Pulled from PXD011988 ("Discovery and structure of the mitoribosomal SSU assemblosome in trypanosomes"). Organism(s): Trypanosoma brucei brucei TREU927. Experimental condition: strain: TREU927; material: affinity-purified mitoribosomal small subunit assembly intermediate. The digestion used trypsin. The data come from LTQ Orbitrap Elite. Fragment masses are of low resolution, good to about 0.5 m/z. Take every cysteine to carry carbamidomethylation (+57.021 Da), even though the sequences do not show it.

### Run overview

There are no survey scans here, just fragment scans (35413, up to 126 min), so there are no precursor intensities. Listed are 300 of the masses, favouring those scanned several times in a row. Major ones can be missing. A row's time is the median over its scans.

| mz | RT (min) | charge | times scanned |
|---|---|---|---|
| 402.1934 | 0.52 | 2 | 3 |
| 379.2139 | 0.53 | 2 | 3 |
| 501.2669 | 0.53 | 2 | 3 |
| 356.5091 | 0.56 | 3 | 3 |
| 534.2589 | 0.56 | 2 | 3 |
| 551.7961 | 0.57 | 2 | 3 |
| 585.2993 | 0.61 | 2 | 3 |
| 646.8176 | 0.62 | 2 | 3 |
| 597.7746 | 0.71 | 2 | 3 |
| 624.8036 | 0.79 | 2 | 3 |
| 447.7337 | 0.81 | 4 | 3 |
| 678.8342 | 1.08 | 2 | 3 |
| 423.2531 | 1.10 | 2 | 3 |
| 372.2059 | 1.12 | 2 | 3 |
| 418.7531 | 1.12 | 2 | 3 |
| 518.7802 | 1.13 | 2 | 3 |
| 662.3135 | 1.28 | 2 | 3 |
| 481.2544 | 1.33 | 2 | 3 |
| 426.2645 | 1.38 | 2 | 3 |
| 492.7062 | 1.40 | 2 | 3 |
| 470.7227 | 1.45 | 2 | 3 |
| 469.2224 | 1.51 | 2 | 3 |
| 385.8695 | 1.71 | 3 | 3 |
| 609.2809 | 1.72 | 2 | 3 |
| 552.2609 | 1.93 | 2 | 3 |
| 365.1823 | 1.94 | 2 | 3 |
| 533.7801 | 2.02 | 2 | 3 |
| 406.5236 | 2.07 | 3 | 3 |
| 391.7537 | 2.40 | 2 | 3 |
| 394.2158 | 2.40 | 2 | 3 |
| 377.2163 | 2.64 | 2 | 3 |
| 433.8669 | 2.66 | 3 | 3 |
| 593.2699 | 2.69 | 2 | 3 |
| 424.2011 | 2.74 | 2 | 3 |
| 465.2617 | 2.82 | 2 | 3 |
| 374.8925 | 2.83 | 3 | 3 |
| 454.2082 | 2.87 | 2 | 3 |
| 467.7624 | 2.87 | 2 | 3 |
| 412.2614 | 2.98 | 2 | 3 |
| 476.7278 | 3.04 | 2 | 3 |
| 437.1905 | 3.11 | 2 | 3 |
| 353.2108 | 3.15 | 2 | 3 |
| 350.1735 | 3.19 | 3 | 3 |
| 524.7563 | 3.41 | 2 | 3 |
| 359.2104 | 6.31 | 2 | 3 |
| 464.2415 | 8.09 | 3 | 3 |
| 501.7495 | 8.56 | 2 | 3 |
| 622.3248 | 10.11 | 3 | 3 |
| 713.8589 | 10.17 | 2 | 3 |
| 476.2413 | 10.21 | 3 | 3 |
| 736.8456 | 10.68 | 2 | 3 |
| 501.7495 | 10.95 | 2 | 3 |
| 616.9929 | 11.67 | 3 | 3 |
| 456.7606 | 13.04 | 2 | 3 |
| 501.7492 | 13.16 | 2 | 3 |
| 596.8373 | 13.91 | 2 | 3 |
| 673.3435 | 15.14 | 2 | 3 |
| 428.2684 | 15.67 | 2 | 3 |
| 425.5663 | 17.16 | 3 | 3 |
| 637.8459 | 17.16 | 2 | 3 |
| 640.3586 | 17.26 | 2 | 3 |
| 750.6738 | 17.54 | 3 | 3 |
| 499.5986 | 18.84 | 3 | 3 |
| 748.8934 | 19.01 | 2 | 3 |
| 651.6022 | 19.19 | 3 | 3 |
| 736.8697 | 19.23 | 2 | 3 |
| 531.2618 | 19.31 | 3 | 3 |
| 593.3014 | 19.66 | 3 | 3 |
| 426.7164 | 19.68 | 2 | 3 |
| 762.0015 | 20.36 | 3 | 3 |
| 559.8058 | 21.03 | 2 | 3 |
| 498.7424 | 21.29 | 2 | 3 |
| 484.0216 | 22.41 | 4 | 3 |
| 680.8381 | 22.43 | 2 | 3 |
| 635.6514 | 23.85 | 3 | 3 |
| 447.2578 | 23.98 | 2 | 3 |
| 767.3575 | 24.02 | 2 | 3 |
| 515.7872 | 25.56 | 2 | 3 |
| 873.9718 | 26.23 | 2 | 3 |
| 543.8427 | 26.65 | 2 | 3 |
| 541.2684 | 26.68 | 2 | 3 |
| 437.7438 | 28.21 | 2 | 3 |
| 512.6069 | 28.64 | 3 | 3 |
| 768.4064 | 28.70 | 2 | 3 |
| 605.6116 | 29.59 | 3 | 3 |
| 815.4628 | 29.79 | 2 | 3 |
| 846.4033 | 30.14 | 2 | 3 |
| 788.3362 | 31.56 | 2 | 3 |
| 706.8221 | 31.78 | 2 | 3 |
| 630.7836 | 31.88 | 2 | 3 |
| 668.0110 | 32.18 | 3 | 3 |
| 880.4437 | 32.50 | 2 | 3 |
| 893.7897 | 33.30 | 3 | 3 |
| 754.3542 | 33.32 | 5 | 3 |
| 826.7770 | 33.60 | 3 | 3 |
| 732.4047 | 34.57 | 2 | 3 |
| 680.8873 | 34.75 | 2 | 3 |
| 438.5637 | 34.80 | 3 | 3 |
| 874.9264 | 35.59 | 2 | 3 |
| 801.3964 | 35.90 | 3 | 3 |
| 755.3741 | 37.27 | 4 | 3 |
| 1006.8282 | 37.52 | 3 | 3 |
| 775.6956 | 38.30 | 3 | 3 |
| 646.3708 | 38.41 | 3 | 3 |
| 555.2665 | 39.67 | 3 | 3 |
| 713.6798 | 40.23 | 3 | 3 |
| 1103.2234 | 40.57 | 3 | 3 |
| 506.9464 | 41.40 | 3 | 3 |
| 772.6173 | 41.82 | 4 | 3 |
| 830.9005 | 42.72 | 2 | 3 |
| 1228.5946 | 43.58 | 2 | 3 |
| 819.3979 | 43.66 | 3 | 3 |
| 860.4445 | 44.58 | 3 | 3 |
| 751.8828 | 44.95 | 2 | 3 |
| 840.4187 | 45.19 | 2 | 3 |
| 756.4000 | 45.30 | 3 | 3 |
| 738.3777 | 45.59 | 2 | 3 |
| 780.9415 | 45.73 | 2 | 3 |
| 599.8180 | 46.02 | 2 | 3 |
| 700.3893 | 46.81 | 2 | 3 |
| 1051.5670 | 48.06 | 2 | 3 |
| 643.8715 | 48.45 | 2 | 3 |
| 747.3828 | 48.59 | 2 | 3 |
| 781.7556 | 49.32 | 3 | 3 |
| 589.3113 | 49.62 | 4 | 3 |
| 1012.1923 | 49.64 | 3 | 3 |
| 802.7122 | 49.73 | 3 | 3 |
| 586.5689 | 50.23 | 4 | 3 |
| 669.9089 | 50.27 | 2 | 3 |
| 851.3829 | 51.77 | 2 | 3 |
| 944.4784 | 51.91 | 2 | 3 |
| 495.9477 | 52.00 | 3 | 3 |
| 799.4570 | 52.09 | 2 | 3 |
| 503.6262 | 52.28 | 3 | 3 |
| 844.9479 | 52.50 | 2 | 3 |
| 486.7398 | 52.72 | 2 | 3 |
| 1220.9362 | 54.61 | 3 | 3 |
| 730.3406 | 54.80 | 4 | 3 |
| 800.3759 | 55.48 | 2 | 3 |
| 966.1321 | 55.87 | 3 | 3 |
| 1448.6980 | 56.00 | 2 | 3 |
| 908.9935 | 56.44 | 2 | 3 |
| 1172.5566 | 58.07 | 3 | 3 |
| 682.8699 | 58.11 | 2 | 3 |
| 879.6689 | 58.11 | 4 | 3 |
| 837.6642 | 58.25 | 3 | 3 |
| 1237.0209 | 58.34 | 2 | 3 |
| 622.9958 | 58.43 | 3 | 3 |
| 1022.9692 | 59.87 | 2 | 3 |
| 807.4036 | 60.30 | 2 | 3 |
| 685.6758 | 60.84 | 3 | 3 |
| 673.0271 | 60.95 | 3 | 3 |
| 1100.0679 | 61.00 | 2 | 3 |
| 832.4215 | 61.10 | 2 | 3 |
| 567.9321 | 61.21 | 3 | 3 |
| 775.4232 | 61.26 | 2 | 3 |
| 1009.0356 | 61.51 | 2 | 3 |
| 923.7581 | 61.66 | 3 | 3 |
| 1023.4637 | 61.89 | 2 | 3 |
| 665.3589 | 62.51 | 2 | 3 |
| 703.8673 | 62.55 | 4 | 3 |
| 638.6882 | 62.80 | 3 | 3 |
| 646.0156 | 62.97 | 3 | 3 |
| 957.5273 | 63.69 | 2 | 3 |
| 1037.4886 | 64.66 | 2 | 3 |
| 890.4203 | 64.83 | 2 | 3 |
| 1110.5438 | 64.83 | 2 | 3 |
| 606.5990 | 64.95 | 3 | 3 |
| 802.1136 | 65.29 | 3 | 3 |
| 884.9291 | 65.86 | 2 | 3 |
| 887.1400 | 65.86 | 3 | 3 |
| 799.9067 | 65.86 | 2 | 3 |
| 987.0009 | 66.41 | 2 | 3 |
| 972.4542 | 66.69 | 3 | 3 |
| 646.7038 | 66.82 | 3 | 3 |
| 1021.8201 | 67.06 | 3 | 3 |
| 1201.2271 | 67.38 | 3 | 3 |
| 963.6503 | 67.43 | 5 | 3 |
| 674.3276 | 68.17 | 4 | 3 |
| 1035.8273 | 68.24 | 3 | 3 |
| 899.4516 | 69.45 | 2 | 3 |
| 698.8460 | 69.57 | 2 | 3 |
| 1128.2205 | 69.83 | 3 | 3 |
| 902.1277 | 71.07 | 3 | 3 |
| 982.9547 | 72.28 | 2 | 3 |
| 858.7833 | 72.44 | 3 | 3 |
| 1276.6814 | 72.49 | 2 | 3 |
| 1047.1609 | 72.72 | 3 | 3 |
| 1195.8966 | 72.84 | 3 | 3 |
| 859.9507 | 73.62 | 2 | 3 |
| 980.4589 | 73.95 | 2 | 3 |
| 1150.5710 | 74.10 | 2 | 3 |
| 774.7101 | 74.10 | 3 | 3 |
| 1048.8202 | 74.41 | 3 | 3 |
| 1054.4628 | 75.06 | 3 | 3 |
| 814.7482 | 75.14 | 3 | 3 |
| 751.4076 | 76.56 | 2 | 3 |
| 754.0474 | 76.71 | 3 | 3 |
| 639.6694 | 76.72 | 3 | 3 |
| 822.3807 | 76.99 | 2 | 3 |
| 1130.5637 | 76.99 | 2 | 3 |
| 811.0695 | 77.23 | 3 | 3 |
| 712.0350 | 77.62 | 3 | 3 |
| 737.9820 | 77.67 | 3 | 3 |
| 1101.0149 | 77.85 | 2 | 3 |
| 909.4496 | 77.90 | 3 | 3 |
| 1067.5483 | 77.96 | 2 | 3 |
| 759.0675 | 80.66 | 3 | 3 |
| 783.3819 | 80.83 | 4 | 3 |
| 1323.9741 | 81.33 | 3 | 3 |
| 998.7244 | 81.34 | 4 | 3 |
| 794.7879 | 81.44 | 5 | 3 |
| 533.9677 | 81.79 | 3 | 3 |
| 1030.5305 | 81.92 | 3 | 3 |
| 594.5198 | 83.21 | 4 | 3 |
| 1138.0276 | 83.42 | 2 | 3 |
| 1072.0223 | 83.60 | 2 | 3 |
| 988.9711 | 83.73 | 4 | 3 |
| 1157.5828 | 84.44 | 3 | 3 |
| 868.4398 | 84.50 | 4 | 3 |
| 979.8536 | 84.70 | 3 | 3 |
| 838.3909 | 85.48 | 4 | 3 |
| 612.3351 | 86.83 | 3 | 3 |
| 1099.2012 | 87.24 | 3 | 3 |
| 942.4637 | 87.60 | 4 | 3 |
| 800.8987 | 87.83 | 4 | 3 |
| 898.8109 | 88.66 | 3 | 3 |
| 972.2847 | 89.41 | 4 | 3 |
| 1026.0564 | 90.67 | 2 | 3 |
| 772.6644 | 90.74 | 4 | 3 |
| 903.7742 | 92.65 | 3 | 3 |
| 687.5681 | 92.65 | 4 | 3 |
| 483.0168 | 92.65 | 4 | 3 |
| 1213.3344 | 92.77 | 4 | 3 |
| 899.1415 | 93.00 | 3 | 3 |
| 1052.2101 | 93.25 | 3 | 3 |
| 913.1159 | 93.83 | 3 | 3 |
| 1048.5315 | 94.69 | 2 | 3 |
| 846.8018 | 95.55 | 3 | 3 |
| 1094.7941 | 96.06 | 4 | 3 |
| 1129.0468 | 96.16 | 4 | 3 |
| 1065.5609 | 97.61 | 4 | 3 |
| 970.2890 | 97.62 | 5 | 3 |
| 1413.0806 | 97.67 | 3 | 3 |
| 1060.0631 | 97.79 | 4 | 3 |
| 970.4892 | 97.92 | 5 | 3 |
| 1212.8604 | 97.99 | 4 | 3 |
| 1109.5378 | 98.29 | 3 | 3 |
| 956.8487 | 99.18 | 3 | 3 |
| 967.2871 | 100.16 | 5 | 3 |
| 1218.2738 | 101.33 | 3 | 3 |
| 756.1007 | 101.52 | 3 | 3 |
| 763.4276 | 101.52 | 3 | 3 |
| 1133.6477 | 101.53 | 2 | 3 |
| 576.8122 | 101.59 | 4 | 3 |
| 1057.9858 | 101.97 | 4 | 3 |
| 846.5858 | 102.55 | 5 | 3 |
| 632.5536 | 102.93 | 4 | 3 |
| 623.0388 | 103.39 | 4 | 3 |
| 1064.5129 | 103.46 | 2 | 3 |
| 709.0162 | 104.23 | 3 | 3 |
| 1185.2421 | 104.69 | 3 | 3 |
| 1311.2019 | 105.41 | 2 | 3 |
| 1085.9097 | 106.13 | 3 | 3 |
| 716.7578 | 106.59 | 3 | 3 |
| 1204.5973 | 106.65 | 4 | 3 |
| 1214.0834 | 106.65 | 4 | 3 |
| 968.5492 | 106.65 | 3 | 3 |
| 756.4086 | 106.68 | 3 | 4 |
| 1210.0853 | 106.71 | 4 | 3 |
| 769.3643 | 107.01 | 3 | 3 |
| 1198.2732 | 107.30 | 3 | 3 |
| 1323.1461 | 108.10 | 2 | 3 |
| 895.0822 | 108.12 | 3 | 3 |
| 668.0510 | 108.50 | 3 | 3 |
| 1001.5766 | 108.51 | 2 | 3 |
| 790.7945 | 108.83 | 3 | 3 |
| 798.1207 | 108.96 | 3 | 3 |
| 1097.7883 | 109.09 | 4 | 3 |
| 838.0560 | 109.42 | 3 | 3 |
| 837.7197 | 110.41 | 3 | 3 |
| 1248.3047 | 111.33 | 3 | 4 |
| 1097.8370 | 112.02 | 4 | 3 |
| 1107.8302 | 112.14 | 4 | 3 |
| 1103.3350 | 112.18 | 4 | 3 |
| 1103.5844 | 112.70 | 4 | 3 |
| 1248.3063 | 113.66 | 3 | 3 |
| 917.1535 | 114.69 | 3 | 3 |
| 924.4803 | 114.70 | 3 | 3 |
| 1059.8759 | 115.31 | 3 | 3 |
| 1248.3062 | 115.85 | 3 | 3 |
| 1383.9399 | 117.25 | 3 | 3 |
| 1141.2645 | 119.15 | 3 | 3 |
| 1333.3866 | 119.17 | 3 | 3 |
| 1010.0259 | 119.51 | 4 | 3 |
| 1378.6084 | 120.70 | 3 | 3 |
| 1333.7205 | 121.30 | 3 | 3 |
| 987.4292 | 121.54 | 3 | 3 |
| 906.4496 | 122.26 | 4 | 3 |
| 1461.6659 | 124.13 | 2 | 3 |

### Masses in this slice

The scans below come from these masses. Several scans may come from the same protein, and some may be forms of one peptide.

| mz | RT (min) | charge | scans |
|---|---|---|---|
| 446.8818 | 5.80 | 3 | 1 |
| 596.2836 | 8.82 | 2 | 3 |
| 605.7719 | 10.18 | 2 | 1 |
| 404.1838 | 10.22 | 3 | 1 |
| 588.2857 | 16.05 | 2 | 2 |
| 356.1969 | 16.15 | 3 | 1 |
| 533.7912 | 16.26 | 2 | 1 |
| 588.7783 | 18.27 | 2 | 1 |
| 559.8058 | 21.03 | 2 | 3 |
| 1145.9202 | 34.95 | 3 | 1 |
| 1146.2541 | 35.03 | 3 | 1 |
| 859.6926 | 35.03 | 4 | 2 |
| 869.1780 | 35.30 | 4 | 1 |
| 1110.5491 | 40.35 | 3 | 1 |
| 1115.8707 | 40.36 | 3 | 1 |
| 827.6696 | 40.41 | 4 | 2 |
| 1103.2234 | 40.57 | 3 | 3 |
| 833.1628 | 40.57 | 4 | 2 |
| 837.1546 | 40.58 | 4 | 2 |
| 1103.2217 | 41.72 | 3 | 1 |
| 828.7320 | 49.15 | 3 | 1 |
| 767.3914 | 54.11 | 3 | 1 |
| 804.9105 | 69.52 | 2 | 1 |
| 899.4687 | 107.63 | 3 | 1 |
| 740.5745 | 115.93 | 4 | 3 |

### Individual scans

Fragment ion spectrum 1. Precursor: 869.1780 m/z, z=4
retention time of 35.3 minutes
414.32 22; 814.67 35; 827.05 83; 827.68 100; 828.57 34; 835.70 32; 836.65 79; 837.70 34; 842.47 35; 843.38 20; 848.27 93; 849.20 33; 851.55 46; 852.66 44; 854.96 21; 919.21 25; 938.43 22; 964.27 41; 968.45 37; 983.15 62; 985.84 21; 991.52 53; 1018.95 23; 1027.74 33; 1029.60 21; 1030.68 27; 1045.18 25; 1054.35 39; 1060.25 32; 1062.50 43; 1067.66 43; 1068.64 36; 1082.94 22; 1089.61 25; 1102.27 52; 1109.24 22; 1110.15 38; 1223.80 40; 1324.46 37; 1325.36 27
Fragment matches: y7 at 827.68, y7^2+ at 414.32, y9 +AE at 1027.74, y18^2+ at 919.21, y20^2+ +GA at 983.15, y21^2+ +A at 1018.95, y22^2+ +A at 1054.35, y23^2+ +A at 1089.61, y37^3+ at 1082.94, y38^3+ +G at 1102.27, b14 at 1029.60, b23^2+ at 854.96, b33^2+ at 1324.46, b39^3+ at 1110.15, y35^3+ or y22-H2O^2+ at 1045.18, y7 13C at 828.57
Interpretation: GLGGGGGGGAAVAFPVAAAAGAAPSGASATEAEPPKTEKK with a calcium ion in place of two protons (+37.947 Da) (unlocalised), 40%
Protein: 60S ribosomal protein-like (Tb07.26A24.780, Q57X71), if the peptide is right

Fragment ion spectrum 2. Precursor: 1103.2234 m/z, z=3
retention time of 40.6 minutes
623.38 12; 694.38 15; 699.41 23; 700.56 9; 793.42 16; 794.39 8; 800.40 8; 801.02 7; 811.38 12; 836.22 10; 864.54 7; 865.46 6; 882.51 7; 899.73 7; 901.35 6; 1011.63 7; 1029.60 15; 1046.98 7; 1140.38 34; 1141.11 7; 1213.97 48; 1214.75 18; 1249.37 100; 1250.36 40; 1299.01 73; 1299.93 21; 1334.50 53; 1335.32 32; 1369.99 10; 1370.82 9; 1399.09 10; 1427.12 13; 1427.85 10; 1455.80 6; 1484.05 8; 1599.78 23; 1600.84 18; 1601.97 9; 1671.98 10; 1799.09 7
Fragment matches: y6 at 699.41, y16 at 1599.78, y16^2+ at 800.40, y17^2+ +A at 836.22, y19 +GA at 1799.09, y26^2+ at 1213.97, y27^2+ +A at 1249.37, y28^2+ +V at 1299.01, y29^2+ +A at 1334.50, y30^2+ +A at 1369.99, y32^2+ +GG at 1427.12, y34^2+ +GG at 1484.05, b12 at 811.38, b14 +AF at 1029.60, b10-H2O at 623.38, b11-H2O at 694.38, b12-H2O at 793.42, b13-H2O at 864.54, y25^2+ or b30^2+ at 1140.38, y6 13C at 700.56, b12-H2O 13C at 794.39, y16 13C at 1600.84
Interpretation: GLGGGGGGGAAVAFPVAAAAGAAPSGASATEAEPPKTEK, 90%
Protein: 60S ribosomal protein-like (Tb07.26A24.780, Q57X71)

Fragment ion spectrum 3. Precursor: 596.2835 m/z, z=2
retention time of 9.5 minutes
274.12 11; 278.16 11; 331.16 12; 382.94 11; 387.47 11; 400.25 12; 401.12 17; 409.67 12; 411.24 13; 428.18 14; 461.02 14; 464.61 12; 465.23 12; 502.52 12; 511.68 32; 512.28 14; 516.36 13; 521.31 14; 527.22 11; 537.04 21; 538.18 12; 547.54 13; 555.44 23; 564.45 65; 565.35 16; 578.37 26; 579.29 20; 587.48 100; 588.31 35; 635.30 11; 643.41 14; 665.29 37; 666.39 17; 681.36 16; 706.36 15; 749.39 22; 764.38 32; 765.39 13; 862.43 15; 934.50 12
Fragment matches: y4 at 537.04, y5 +Q at 665.29, y6 +V at 764.38, y6^2+ at 382.94, y8 +GL at 934.50, y9^2+ +P at 516.36, b4 at 428.18, b5 +V at 527.22, a4 at 400.25, parent-H2O^2+ at 587.48, y5 13C at 666.39, y6 13C at 765.39
Interpretation: CPGLVQTNM(+15.99)R, 99%
Protein: 60S ribosomal protein-like (Tb07.26A24.780, Q57X71)

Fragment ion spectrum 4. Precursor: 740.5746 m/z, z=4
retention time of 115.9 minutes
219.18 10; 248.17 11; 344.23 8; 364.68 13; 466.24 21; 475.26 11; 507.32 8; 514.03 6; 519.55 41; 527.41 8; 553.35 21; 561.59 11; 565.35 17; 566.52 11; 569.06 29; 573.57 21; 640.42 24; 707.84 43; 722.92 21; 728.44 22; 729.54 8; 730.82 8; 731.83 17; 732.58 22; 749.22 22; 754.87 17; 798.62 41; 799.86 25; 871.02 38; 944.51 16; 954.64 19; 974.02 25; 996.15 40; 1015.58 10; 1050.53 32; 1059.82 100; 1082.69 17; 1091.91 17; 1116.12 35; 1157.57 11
Fragment matches: none
Interpretation: none found

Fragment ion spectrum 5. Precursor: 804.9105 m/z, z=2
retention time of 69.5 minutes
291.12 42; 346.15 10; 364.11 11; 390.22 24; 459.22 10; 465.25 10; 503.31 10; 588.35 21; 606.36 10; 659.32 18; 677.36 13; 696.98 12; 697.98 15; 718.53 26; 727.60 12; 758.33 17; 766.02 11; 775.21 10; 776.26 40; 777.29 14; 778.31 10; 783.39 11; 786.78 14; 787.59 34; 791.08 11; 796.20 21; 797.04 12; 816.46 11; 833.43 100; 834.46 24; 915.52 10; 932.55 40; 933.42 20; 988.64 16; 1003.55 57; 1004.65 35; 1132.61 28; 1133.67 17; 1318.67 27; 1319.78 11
Fragment matches: y3 +GSK at 291.12, y4 +V at 390.22, y5 +L at 503.31, y7 +NT at 718.53, y8 +D at 833.43, y9 +V at 932.55, y10 +A at 1003.55, y11 +E at 1132.61, y13^2+ +FL at 696.98, b3 +ESF at 364.11, b5 +LE at 606.36, b6 +A at 677.36, b7 +V at 776.26, b12 at 1318.67, y8-NH3 at 816.46, y9-NH3 at 915.52, b3-H2O at 346.15, b4-H2O at 459.22, b5-H2O at 588.35, b6-H2O at 659.32, b7-H2O at 758.33, parent-H2O^2+ at 796.20, b7 13C at 777.29, y8 13C at 834.46, y9 13C at 933.42, y10 13C at 1004.65, y11 13C at 1133.67, b12 13C at 1319.78
Interpretation: ESFLEAVDNTLVGSK, 99%
Protein: Zinc metallopeptidase, putative (Tb10.05.0230, Q388P7)

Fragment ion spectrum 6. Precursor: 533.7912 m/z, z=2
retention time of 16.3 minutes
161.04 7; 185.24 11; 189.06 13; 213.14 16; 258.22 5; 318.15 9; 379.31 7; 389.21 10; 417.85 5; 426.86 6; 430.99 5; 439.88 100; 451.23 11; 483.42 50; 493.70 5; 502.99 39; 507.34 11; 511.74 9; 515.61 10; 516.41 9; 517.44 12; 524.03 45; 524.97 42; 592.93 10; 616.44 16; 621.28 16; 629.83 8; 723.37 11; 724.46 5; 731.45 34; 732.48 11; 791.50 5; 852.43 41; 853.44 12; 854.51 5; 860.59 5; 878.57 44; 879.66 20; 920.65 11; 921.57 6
Fragment matches: y3 +LEK at 389.21, y4 +K at 517.44, y5 +V at 616.44, y6 +D at 731.45, y7 +F at 878.57, y7^2+ at 439.88, y8^2+ +S at 483.42, b2 +TS at 189.06, b4 +FD at 451.23, b7 +VKL at 791.50, b8 +E at 920.65, y2-H2O at 258.22, y7-H2O at 860.59, y7-H2O^2+ at 430.99, b3-H2O at 318.15, a2 at 161.04, y6 13C at 732.48, y7 13C at 879.66, b8 13C at 921.57
Interpretation: TSFDVKLEK, 99%
Protein: 60S ribosomal protein-like (Tb07.26A24.780, Q57X71)

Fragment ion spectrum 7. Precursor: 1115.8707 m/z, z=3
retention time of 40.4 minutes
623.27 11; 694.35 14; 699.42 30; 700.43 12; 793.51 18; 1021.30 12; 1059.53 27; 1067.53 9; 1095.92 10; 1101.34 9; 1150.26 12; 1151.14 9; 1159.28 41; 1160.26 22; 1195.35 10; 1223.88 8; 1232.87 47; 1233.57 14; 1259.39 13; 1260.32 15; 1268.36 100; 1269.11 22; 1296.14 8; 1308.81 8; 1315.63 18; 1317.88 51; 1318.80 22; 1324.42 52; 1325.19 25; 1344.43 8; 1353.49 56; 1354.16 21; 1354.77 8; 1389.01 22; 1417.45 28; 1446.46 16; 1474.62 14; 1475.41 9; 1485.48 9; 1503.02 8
Fragment matches: y6 at 699.42, y25^2+ at 1159.28, y26^2+ +F at 1232.87, y27^2+ +A at 1268.36, y28^2+ +V at 1317.88, y29^2+ +A at 1353.49, y30^2+ +A at 1389.01, y31^2+ +G at 1417.45, y33^2+ +GG at 1474.62, y34^2+ +G at 1503.02, y35^3+ +G at 1021.30, y37^3+ +GG at 1059.53, b33^2+ at 1324.42, b36^2+ +PPK at 1485.48, y28-H2O^2+ at 1308.81, b10-H2O at 623.27, b11-H2O at 694.35, b12-H2O at 793.51, y27-H2O^2+ or b32^2+ at 1259.39, y6 13C at 700.43
Interpretation: GLGGGGGGGAAVAFPVAAAAGAAPSGASATEAEPPKTEK, carrying a calcium ion in place of two protons (+37.947 Da) at an undetermined site, 40%
Protein: 60S ribosomal protein-like (Tb07.26A24.780, Q57X71), if the peptide is right

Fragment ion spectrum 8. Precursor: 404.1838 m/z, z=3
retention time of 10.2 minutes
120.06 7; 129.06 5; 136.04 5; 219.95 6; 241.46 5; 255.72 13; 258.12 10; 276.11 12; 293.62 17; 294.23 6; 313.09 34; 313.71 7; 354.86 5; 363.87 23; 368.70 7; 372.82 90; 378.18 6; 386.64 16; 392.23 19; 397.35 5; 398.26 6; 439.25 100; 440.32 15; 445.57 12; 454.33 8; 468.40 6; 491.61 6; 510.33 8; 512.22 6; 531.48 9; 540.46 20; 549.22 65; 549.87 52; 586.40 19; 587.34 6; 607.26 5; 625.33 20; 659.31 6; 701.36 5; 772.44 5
Fragment matches: y2 +EK at 276.11, y3 +Y at 439.25, y4 +F at 586.40, y4^2+ at 293.62, y5 +D at 701.36, y9^2+ at 549.22, b5 at 510.33, b5^2+ at 255.72, b6 +D at 625.33, b6^2+ at 313.09, b7 +F at 772.44, b7^2+ at 386.64, b8^2+ +Y at 468.40, y2-H2O at 258.12, y9-H2O^2+ at 540.46, b6-H2O at 607.26, Imm-F at 120.06, Imm-Y at 136.04, y3 13C at 440.32, y4 13C at 587.34
Interpretation: LGHSDDFYEK, 99%
Protein: 60S ribosomal protein-like (Tb07.26A24.780, Q57X71)

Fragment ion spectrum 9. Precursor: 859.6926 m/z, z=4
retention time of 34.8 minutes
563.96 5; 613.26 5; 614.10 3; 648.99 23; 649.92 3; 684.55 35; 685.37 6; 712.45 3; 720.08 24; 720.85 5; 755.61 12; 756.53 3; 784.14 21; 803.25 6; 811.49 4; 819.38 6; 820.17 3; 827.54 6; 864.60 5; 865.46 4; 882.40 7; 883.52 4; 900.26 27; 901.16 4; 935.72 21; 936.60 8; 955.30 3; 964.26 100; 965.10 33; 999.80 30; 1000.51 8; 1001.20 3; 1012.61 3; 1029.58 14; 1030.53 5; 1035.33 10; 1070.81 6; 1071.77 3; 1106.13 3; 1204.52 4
Relative to scan 2, the neutral mass is about 128.09 Da heavier. The peaks in common include that scan's b12 and b14. Shifted by that mass, divided by the ion's charge: scan 2's y6 to 827.54 (y7 here), y17^2+ to 900.26 (y18^2+ here).
Fragment matches: y7 at 827.54, y18^2+ at 900.26, y19^2+ +A at 935.72, y20^2+ +G at 964.26, y21^2+ +A at 999.80, y22^2+ +A at 1035.33, y23^2+ +A at 1070.81, y24^2+ +A at 1106.13, b12 at 811.49, b13 +A at 882.40, b14 +F at 1029.58, b17^2+ +PVA at 648.99, b19^2+ +AA at 720.08, b20^2+ +A at 755.61, b21^2+ +G at 784.14, b18^2+ or y22-H2O^3+ at 684.55, b13 13C at 883.52, b14 13C at 1030.53
Interpretation: GLGGGGGGGAAVAFPVAAAAGAAPSGASATEAEPPKTEKK, 90%
Protein: 60S ribosomal protein-like (Tb07.26A24.780, Q57X71)

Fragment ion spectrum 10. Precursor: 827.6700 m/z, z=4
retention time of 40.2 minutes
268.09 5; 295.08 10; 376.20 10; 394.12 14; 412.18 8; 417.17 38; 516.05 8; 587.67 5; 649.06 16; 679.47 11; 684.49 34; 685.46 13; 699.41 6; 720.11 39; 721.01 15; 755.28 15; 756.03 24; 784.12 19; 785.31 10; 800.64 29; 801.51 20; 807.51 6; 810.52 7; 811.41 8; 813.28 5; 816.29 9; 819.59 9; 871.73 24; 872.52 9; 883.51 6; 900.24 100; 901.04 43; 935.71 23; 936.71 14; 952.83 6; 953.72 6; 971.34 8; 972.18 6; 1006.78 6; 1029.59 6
Same neutral mass as scan 2, in a different charge state and at about the same time. Shared peaks include scan 2's b12, b14, y6 and y16^2+.
Fragment matches: y6 at 699.41, y16^2+ at 800.64, y18^2+ +AA at 871.73, y19^2+ +G at 900.24, y20^2+ +A at 935.71, y21^2+ +A at 971.34, y22^2+ +A at 1006.78, b12 at 811.41, b14 +AF at 1029.59, b17^2+ +PVA at 649.06, b19^2+ +AA at 720.11, b20^2+ +A at 755.28, b21^2+ +G at 784.12, b22^2+ +A at 819.59, b18^2+ or a11 at 684.49
Interpretation: GLGGGGGGGAAVAFPVAAAAGAAPSGASATEAEPPKTEK, 90%
Protein: 60S ribosomal protein-like (Tb07.26A24.780, Q57X71)

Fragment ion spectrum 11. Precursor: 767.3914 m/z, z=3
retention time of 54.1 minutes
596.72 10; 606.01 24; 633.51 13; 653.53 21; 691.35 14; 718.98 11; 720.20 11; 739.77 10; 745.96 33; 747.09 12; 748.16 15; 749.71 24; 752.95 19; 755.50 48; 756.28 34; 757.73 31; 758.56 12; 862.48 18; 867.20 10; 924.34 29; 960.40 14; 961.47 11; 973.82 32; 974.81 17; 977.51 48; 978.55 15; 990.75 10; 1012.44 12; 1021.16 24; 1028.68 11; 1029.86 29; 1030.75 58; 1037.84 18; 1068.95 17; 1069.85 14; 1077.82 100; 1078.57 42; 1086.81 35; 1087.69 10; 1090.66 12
Fragment matches: none
Interpretation: unidentified

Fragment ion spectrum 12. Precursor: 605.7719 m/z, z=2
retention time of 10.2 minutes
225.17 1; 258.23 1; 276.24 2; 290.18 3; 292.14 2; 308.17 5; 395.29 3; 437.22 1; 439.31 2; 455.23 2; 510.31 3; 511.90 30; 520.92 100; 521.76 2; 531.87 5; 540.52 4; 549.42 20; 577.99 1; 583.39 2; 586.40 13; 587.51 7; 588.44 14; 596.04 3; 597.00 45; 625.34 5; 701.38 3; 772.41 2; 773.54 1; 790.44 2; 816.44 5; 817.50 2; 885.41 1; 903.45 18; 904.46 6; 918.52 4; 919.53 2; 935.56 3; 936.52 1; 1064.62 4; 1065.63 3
Same neutral mass as scan 8, in a different charge state and at about the same time. The peaks in common include scan 8's b5, b6, b7, y2, y3, y4, y5 and y9^2+.
Fragment matches: y2 +EK at 276.24, y3 +Y at 439.31, y4 +F at 586.40, y5 +D at 701.38, y6 +D at 816.44, y7 +S at 903.45, y8^2+ +H at 520.92, y9^2+ +G at 549.42, b3 +LGH at 308.17, b4 +S at 395.29, b5 +D at 510.31, b6 +D at 625.34, b7 +F at 772.41, b8 +Y at 935.56, b9 +E at 1064.62, y2-H2O at 258.23, y7-H2O at 885.41, y8-H2O^2+ at 511.90, b3-H2O at 290.18, parent-H2O^2+ at 597.00, y6 13C at 817.50, y7 13C at 904.46, b8 13C at 936.52, b9 13C at 1065.63
Interpretation: LGHSDDFYEK, 99%
Protein: 60S ribosomal protein-like (Tb07.26A24.780, Q57X71)

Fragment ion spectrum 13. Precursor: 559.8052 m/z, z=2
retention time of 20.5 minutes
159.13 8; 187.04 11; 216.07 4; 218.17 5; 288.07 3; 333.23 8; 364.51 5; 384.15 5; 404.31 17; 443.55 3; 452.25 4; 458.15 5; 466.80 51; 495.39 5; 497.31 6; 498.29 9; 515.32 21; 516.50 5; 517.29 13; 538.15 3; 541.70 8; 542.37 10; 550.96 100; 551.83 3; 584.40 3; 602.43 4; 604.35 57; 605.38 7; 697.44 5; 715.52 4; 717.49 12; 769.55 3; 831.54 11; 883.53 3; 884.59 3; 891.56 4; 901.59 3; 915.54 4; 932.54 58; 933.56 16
Fragment matches: y2 +AK at 218.17, y3 +D at 333.23, y4 +A at 404.31, y5 +I at 517.29, y6 +S at 604.35, y7 +L at 717.49, y8 +N at 831.54, y9 +T at 932.54, y9^2+ at 466.80, b2 +SV at 187.04, b3 +T at 288.07, b5 +NL at 515.32, b6 +S at 602.43, b7 +I at 715.52, b9 +AD at 901.59, y9-NH3 at 915.54, b4-H2O at 384.15, b5-H2O at 497.31, b5-NH3 at 498.29, b6-H2O at 584.40, b7-H2O at 697.44, b8-NH3 at 769.55, b9-H2O at 883.53, a2 at 159.13, parent-H2O^2+ at 550.96, y6 13C at 605.38, y9 13C at 933.56
Interpretation: SVTNLSIADAK, 99%
Protein: 60S ribosomal protein-like (Tb07.26A24.780, Q57X71)

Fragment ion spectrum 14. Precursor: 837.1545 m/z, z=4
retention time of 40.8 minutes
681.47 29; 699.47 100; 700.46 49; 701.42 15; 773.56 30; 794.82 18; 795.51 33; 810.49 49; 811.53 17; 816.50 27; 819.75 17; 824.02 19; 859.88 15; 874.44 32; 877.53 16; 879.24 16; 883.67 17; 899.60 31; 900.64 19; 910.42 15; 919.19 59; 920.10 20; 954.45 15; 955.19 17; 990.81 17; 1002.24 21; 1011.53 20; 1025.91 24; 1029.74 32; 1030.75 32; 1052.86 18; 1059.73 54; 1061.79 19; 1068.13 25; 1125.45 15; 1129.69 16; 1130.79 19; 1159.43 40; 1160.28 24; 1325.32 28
Fragment matches: y6 at 699.47, y8 +AE at 899.60, y19^2+ at 919.19, y20^2+ +A at 954.45, y22^2+ +AA at 1025.91, y25^2+ +PVA at 1159.43, b14 at 1029.74, y6-H2O at 681.47, b22-H2O^2+ or y7-H2O at 810.49, b22^2+ or y16^2+ at 819.75, b27-H2O^2+ or y34^3+ at 1002.24, y6 13C at 700.46, y8 13C at 900.64
Interpretation: GLGGGGGGGAAVAFPVAAAAGAAPSGASATEAEPPKTEK with a calcium ion in place of two protons (+37.947 Da); the site is not settled, 40%
Protein: 60S ribosomal protein-like (Tb07.26A24.780, Q57X71), if the peptide is right

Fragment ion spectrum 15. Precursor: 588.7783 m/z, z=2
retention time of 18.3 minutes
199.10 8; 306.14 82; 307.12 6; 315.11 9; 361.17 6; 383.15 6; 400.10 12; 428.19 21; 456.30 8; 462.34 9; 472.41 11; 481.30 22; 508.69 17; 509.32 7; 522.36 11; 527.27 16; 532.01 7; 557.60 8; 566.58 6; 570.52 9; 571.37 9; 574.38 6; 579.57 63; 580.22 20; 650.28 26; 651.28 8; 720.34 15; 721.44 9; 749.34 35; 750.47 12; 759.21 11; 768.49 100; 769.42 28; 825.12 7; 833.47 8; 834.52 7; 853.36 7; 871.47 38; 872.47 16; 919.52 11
Compared with scan 3, the neutral mass is about 15.01 Da lighter. Shared peaks include scan 3's b4 and b5. Shifted by that mass, divided by the ion's charge: scan 3's y4 to 522.36, y5 to 650.28, y6 to 749.34, y8 to 919.52, y9^2+ to 508.69.
Fragment matches: y2 +MR at 306.14, y4 +TN(+0.98) at 522.36, y5 +Q at 650.28, y6 +V at 749.34, y8 +GL at 919.52, y9^2+ +P at 508.69, b3 +CPG at 315.11, b4 +L at 428.19, b5 +V at 527.27, b8 +QTN(+0.98) at 871.47, b5-H2O at 509.32, b8-H2O at 853.36, parent-H2O^2+ at 579.57, y5 13C at 651.28, y6 13C at 750.47, b8 13C at 872.47
Interpretation: CPGLVQTN(+0.98)MR, 99%
Protein: 60S ribosomal protein-like (Tb07.26A24.780, Q57X71)

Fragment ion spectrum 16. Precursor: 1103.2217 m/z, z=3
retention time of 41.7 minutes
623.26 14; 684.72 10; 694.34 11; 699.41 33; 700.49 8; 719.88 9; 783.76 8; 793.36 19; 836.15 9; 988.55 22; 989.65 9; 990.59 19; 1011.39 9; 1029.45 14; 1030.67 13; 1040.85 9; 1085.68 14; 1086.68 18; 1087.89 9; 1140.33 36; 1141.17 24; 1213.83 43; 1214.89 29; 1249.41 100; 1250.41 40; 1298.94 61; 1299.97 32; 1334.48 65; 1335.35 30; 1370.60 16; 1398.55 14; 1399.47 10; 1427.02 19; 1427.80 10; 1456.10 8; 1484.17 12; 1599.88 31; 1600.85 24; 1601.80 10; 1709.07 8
Same precursor as scan 2. Shared peaks include that scan's y16, y17^2+, y26^2+, y27^2+, y28^2+, y29^2+, y32^2+ and y34^2+.
Fragment matches: y6 at 699.41, y16 at 1599.88, y17^2+ +A at 836.15, y25^2+ at 1140.33, y26^2+ +F at 1213.83, y27^2+ +A at 1249.41, y28^2+ +V at 1298.94, y29^2+ +A at 1334.48, y32^2+ +GGA at 1427.02, y34^2+ +GG at 1484.17, b14 at 1029.45, b19^2+ at 719.88, b21^2+ +AG at 783.76, b23 +AA at 1709.07, b10-H2O at 623.26, b11-H2O at 694.34, b12-H2O at 793.36, y31^2+ or y14-NH3 at 1398.55, y6 13C at 700.49, y16 13C at 1600.85
Interpretation: GLGGGGGGGAAVAFPVAAAAGAAPSGASATEAEPPKTEK, 90%
Protein: 60S ribosomal protein-like (Tb07.26A24.780, Q57X71)

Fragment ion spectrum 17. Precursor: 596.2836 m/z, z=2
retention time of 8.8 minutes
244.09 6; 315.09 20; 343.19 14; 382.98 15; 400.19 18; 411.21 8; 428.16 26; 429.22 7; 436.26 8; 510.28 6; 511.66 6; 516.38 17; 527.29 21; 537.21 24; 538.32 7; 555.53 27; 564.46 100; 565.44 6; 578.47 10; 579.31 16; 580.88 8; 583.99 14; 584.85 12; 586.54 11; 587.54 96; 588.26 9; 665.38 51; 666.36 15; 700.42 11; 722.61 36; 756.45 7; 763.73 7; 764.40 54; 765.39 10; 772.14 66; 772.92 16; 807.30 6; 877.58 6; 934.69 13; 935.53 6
The same precursor as scan 3. The peaks in common include that scan's b4, b5, y4, y5, y6, y6^2+ and y9^2+.
Fragment matches: y3 +NM(+15.99)R at 436.26, y4 +T at 537.21, y5 +Q at 665.38, y6 +V at 764.40, y6^2+ at 382.98, y7 +L at 877.58, y9^2+ +PG at 516.38, b3 +CPG at 315.09, b4 +L at 428.16, b5 +V at 527.29, b7 +QT at 756.45, b4-NH3 at 411.21, b5-NH3 at 510.28, a4 at 400.19, parent-H2O^2+ at 587.54, parent-NH3^2+ at 588.26, b4 13C at 429.22, y4 13C at 538.32, y5 13C at 666.36, y6 13C at 765.39
Interpretation: CPGLVQTNM(+15.99)R, 99%
Protein: 60S ribosomal protein-like (Tb07.26A24.780, Q57X71)

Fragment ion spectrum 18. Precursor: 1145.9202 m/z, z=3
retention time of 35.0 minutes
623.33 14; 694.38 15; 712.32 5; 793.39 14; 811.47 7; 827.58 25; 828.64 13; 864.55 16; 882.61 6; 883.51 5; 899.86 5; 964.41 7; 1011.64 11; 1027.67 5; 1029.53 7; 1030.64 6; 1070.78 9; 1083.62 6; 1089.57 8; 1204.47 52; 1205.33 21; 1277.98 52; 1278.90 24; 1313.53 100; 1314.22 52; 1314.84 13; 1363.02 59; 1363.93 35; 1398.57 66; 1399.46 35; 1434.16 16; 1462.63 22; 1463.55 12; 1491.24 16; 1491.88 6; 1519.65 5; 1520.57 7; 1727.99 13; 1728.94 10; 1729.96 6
The same neutral mass as scan 9, at another charge and at about the same time. Shared peaks include scan 9's b12, b13, b14, y7, y18^2+, y20^2+ and y23^2+.
Fragment matches: y7 at 827.58, y9 +AE at 1027.67, y17 at 1727.99, y18^2+ +A at 899.86, y20^2+ +GA at 964.41, y23^2+ +AAA at 1070.78, y26^2+ +PVA at 1204.47, y27^2+ +F at 1277.98, y28^2+ +A at 1313.53, y29^2+ +V at 1363.02, y30^2+ +A at 1398.57, y31^2+ +A at 1434.16, y32^2+ +G at 1462.63, y33^2+ +G at 1491.24, y34^2+ +G at 1519.65, y38^3+ at 1089.57, b11 at 712.32, b12 +V at 811.47, b13 +A at 882.61, b14 +F at 1029.53, b10-H2O at 623.33, b11-H2O at 694.38, b12-H2O at 793.39, b20-H2O at 1491.88, y17^2+ or b13-H2O at 864.55, y7 13C at 828.64, b14 13C at 1030.64, y17 13C at 1728.94
Interpretation: GLGGGGGGGAAVAFPVAAAAGAAPSGASATEAEPPKTEKK, 90%
Protein: 60S ribosomal protein-like (Tb07.26A24.780, Q57X71)

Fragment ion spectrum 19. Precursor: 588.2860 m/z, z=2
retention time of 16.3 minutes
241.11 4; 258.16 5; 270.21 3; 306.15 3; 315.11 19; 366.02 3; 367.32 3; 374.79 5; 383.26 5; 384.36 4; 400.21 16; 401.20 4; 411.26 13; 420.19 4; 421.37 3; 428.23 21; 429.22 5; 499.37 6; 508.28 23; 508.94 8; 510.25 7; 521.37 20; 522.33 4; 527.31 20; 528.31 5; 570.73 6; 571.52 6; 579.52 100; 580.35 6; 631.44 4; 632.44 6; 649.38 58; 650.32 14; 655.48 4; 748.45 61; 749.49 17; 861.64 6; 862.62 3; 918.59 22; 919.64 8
Against scan 15, this peptide measures about 0.98 Da lighter. Recurring here: that scan's b3, b4, b5, y2 and y9^2+.
Fragment matches: y2 +MR at 306.15, y3 +N at 420.19, y4 +T at 521.37, y5 +Q at 649.38, y6 +V at 748.45, y6^2+ at 374.79, y7 +L at 861.64, y8 +G at 918.59, y9^2+ +P at 508.28, b2 +CP at 258.16, b3 +G at 315.11, b4 +L at 428.23, b5 +V at 527.31, b6 +Q at 655.48, y5-H2O at 631.44, y5-NH3 at 632.44, b2-NH3 at 241.11, b4-NH3 at 411.26, a4 at 400.21, parent-H2O^2+ at 579.52, b4 13C at 429.22, y4 13C at 522.33, b5 13C at 528.31, y5 13C at 650.32, y6 13C at 749.49, y7 13C at 862.62, y8 13C at 919.64
Interpretation: CPGLVQTNMR, 99%
Protein: 60S ribosomal protein-like (Tb07.26A24.780, Q57X71)

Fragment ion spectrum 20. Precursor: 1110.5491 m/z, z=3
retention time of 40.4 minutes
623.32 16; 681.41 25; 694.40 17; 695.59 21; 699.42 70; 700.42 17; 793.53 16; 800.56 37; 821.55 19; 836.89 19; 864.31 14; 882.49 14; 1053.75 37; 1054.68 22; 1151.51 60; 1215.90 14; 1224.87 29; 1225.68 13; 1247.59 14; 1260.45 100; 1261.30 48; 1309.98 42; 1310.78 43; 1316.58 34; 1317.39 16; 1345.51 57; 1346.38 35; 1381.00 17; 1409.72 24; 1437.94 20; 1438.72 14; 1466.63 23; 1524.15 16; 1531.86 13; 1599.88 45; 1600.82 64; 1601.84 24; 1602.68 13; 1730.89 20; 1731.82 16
Fragment matches: none
Interpretation: no peptide assigned

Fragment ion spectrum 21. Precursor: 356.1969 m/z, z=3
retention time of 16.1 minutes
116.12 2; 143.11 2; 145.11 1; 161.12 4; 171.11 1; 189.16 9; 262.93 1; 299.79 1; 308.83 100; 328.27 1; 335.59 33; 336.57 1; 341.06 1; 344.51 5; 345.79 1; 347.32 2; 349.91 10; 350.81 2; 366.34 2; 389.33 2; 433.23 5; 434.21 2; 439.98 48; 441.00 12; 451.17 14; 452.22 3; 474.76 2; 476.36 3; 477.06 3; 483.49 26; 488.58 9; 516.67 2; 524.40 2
Same neutral mass as scan 6, at another charge and at about the same time. Shared peaks include scan 6's b2, b4, y7^2+ and y8^2+.
Fragment matches: y5^2+ at 308.83, y7^2+ +FD at 439.98, y8^2+ +S at 483.49, b2 +TS at 189.16, b4 +FD at 451.17, b4-H2O at 433.23, a2 at 161.12, b4-H2O 13C at 434.21, b4 13C at 452.22
Interpretation: TSFDVKLEK, 99%
Protein: 60S ribosomal protein-like (Tb07.26A24.780, Q57X71)

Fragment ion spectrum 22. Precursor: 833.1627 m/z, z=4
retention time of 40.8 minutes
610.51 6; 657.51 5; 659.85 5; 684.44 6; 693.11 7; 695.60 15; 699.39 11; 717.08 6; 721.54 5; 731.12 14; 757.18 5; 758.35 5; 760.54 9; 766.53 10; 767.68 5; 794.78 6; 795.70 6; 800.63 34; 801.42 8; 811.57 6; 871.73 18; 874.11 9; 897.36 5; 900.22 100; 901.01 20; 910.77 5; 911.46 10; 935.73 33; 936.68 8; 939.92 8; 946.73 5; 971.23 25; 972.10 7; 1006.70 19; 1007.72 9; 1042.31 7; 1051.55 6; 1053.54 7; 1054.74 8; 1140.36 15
Fragment matches: none
Interpretation: no confident match

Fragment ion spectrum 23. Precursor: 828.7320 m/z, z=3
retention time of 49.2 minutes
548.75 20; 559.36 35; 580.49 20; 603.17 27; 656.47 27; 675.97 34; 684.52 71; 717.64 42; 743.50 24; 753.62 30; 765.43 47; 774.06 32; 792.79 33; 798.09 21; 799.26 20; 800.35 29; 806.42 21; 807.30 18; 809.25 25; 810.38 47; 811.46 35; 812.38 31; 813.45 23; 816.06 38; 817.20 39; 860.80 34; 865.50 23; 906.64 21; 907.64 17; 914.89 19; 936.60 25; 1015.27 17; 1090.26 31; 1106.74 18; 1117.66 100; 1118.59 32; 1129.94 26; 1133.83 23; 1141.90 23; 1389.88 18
Fragment matches: y4 at 559.36, y5 +P at 656.47, y6 +S at 743.50, y9 +PNY at 1117.66, y14^2+ at 860.80, b6 at 765.43, b10^2+ at 603.17, b11^2+ +Y at 684.52, b15^2+ at 914.89, y7 or b15-NH3^2+ at 906.64, y9 13C at 1118.59
Interpretation: CQIHLLPNNNYPNYSPWTPR, 99%
Protein: Uncharacterized protein (Tb11.01.8120, Q381E3)

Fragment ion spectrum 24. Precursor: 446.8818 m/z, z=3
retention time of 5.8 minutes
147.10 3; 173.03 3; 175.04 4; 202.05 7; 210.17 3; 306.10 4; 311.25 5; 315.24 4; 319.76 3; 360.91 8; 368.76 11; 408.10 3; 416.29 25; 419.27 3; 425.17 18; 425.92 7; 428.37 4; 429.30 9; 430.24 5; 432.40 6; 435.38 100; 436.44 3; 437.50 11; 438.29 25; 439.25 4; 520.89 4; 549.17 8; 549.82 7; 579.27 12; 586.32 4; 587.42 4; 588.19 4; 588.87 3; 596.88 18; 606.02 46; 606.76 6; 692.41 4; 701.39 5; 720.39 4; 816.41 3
Compared with scan 8, the neutral mass is about 128.09 Da heavier. Shared peaks include that scan's y4, y5 and y9^2+. Shifted by that mass, divided by the ion's charge: scan 8's b5^2+ to 319.76 (b6^2+ here).
Fragment matches: y1 +K at 147.10, y4 +FYE at 586.32, y5 +D at 701.39, y6 +D at 816.41, y8^2+ +HS at 520.89, y9^2+ +G at 549.17, y10^2+ +L at 606.02, b6^2+ at 319.76, b4-NH3 at 419.27, b10^2+ or y10-H2O^2+ at 596.88
Interpretation: KLGHSDDFYEK, 99%
Protein: 60S ribosomal protein-like (Tb07.26A24.780, Q57X71)

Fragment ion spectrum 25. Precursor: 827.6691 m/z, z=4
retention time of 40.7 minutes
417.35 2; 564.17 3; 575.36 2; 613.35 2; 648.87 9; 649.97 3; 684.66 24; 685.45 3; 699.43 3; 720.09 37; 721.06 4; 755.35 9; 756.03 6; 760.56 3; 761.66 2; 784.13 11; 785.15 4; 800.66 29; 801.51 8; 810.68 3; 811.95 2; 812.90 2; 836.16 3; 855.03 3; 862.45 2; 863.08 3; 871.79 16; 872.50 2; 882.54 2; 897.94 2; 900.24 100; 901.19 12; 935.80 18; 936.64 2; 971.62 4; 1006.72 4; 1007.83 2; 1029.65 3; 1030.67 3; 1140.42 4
Same neutral mass as scan 2, at another charge and at about the same time. Recurring here: scan 2's b14, y6, y16^2+ and y17^2+.
Fragment matches: y6 at 699.43, y16^2+ at 800.66, y17^2+ +A at 836.16, y18^2+ +A at 871.79, y19^2+ +G at 900.24, y20^2+ +A at 935.80, y22^2+ +AA at 1006.72, y25^3+ +PVA at 760.56, b14 at 1029.65, b17^2+ +PVA at 648.87, b18^2+ +A at 684.66, b19^2+ +A at 720.09, b20^2+ +A at 755.35, b21^2+ +G at 784.13, b23^2+ +AA at 855.03
Interpretation: GLGGGGGGGAAVAFPVAAAAGAAPSGASATEAEPPKTEK, 60%
Protein: 60S ribosomal protein-like (Tb07.26A24.780, Q57X71), if the peptide is right

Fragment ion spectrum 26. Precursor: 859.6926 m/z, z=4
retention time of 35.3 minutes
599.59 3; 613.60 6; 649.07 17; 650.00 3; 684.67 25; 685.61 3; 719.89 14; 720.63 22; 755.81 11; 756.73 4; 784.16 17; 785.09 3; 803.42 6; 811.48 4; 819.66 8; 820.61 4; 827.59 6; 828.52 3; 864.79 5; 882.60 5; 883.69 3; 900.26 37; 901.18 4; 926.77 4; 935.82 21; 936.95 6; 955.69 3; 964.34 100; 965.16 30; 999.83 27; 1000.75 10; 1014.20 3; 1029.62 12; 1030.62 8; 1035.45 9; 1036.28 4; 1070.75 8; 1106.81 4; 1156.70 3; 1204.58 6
The same precursor as scan 9. Shared peaks include that scan's b21^2+, y7, y18^2+, y19^2+, y20^2+, y21^2+, y22^2+ and y23^2+.
Fragment matches: y7 at 827.59, y10 +EAE at 1156.70, y18^2+ at 900.26, y19^2+ +A at 935.82, y20^2+ +G at 964.34, y21^2+ +A at 999.83, y22^2+ +A at 1035.45, y23^2+ +A at 1070.75, b12 at 811.48, b13 +A at 882.60, b14 +F at 1029.62, b17^2+ +PVA at 649.07, b20^2+ +AAA at 755.81, b21^2+ +G at 784.16, b22^2+ +A at 819.66, b18^2+ or y22-H2O^3+ at 684.67, y7 13C at 828.52, b13 13C at 883.69, b14 13C at 1030.62
Interpretation: GLGGGGGGGAAVAFPVAAAAGAAPSGASATEAEPPKTEKK, 90%
Protein: 60S ribosomal protein-like (Tb07.26A24.780, Q57X71)

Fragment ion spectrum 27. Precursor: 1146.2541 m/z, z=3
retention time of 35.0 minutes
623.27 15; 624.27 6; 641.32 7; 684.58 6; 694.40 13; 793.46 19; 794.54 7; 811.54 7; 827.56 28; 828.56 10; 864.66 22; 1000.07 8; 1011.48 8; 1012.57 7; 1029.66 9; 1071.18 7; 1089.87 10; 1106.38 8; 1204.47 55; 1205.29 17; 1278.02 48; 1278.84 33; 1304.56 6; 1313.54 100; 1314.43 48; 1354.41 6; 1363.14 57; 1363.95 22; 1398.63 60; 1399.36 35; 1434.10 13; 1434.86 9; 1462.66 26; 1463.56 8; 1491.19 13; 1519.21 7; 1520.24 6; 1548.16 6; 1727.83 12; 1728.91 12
Fragment matches: y7 at 827.56, y17 at 1727.83, y24^2+ at 1106.38, y26^2+ +PV at 1204.47, y27^2+ +F at 1278.02, y28^2+ +A at 1313.54, y29^2+ +V at 1363.14, y30^2+ +A at 1398.63, y31^2+ +A at 1434.10, y32^2+ +G at 1462.66, y33^2+ +G at 1491.19, y34^2+ +G at 1519.21, y35^2+ +G at 1548.16, b10 at 641.32, b12 +AV at 811.54, b14 +AF at 1029.66, b10-H2O at 623.27, b11-H2O at 694.40, b12-H2O at 793.46, y17^2+ or b13-H2O at 864.66, b14-H2O or b27^2+ at 1011.48, b10-H2O 13C at 624.27, b12-H2O 13C at 794.54, y7 13C at 828.56, y17 13C at 1728.91
Interpretation: GLGGGGGGGAAVAFPVAAAAGAAPSGASATEAEPPKTEKK as its M+1 isotope, 90%
Protein: 60S ribosomal protein-like (Tb07.26A24.780, Q57X71)

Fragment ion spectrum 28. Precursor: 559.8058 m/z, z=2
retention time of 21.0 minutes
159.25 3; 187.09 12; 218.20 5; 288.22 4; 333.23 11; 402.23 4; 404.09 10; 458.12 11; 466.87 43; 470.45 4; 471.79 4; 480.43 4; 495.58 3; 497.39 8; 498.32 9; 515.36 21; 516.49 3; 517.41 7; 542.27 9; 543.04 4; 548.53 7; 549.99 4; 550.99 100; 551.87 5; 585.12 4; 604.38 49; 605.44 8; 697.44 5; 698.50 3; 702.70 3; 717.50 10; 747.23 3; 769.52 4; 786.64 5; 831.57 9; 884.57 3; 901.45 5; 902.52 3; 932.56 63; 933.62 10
Same precursor as scan 13. The peaks in common include that scan's y3, y4, y5, y6, y7, y8, y9 and y9^2+.
Fragment matches: y2 +AK at 218.20, y3 +D at 333.23, y4 +A at 404.09, y5 +I at 517.41, y6 +S at 604.38, y7 +L at 717.50, y8 +N at 831.57, y9 +T at 932.56, y9^2+ at 466.87, b2 +SV at 187.09, b3 +T at 288.22, b4 +N at 402.23, b5 +L at 515.36, b9 at 901.45, b5-H2O at 497.39, b5-NH3 at 498.32, b7-H2O at 697.44, b8-NH3 at 769.52, b9-NH3 at 884.57, a2 at 159.25, parent-H2O^2+ at 550.99, y6 13C at 605.44, b9 13C at 902.52, y9 13C at 933.62
Interpretation: SVTNLSIADAK, 99%
Protein: 60S ribosomal protein-like (Tb07.26A24.780, Q57X71)

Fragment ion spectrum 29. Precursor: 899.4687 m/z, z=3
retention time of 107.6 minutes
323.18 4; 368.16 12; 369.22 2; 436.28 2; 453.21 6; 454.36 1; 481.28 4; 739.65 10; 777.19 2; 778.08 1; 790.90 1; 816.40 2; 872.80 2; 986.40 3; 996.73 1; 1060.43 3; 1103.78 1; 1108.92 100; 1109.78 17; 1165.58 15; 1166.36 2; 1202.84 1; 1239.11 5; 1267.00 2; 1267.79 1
Fragment matches: y17^2+ at 986.40, y18^2+ +F at 1060.43, y19^2+ +P at 1108.92, y20^2+ +L at 1165.58, y20^3+ at 777.19, y21^2+ +F at 1239.11, b3 +YGF at 368.16, b4 +L at 481.28, a4 at 453.21, y19^3+ or b13-NH3^2+ at 739.65, b3 13C at 369.22
Interpretation: YGFLPFDLISIVEHDAIDEYLVK, 90%
Protein: SET domain-containing protein (Tb04.1H19.850, Q584E3)

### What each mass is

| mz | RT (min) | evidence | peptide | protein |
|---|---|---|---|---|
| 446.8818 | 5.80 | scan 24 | KLGHSDDFYEK | Tb07.26A24.780 |
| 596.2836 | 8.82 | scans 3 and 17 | CPGLVQTNM(+15.99)R | Tb07.26A24.780 |
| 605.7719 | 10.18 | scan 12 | LGHSDDFYEK | Tb07.26A24.780 |
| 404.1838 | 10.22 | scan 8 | LGHSDDFYEK | Tb07.26A24.780 |
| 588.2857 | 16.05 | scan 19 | CPGLVQTNMR | Tb07.26A24.780 |
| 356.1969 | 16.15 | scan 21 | TSFDVKLEK | Tb07.26A24.780 |
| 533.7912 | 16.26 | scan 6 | TSFDVKLEK | Tb07.26A24.780 |
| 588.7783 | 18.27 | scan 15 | CPGLVQTN(+0.98)MR | Tb07.26A24.780 |
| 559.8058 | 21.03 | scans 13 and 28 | SVTNLSIADAK | Tb07.26A24.780 |
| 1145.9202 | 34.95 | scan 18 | GLGGGGGGGAAVAFPVAAAAGAAPSGASATEAEPPKTEKK | Tb07.26A24.780 |
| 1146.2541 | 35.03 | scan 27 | GLGGGGGGGAAVAFPVAAAAGAAPSGASATEAEPPKTEKK as its M+1 isotope | Tb07.26A24.780 |
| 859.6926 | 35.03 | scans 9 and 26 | GLGGGGGGGAAVAFPVAAAAGAAPSGASATEAEPPKTEKK | Tb07.26A24.780 |
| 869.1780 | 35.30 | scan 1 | GLGGGGGGGAAVAFPVAAAAGAAPSGASATEAEPPKTEKK + a calcium ion in place of two protons (+37.947 Da) (site open) (only a guess) | Tb07.26A24.780, if the peptide is right |
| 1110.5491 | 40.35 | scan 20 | not assigned | - |
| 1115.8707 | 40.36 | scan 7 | GLGGGGGGGAAVAFPVAAAAGAAPSGASATEAEPPKTEK plus a calcium ion in place of two protons (+37.947 Da), site not determined (only a guess) | Tb07.26A24.780, if the peptide is right |
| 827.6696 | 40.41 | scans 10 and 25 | GLGGGGGGGAAVAFPVAAAAGAAPSGASATEAEPPKTEK | Tb07.26A24.780 |
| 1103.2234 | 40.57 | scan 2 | GLGGGGGGGAAVAFPVAAAAGAAPSGASATEAEPPKTEK | Tb07.26A24.780 |
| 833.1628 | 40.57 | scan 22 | not assigned | - |
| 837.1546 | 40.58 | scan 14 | GLGGGGGGGAAVAFPVAAAAGAAPSGASATEAEPPKTEK, carrying a calcium ion in place of two protons (+37.947 Da) at an undetermined site (only a guess) | Tb07.26A24.780, if the peptide is right |
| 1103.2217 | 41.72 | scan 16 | GLGGGGGGGAAVAFPVAAAAGAAPSGASATEAEPPKTEK | Tb07.26A24.780 |
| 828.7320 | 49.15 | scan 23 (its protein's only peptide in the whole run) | CQIHLLPNNNYPNYSPWTPR | Uncharacterized protein (Q381E3) (rests on one peptide) |
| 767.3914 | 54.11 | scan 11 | not assigned | - |
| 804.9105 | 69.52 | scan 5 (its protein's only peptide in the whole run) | ESFLEAVDNTLVGSK | Zinc metallopeptidase, putative (Q388P7) (rests on one peptide) |
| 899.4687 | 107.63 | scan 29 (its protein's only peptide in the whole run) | YGFLPFDLISIVEHDAIDEYLVK | Tb04.1H19.850 (rests on one peptide) |
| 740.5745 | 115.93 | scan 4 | not assigned | - |

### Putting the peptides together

- Scans 2, 3, 6, 8, 9, 10, 12, 13, 15, 16, 17, 18, 19, 21, 24, 26, 27 and 28: 7 peptides of 60S ribosomal protein-like (Tb07.26A24.780, Q57X71). These scans cover residues 55-65, 70-109, 114-122, 137-147 and 153-162 of its 183 residues. Scans 1, 7, 14 and 25 may belong here too.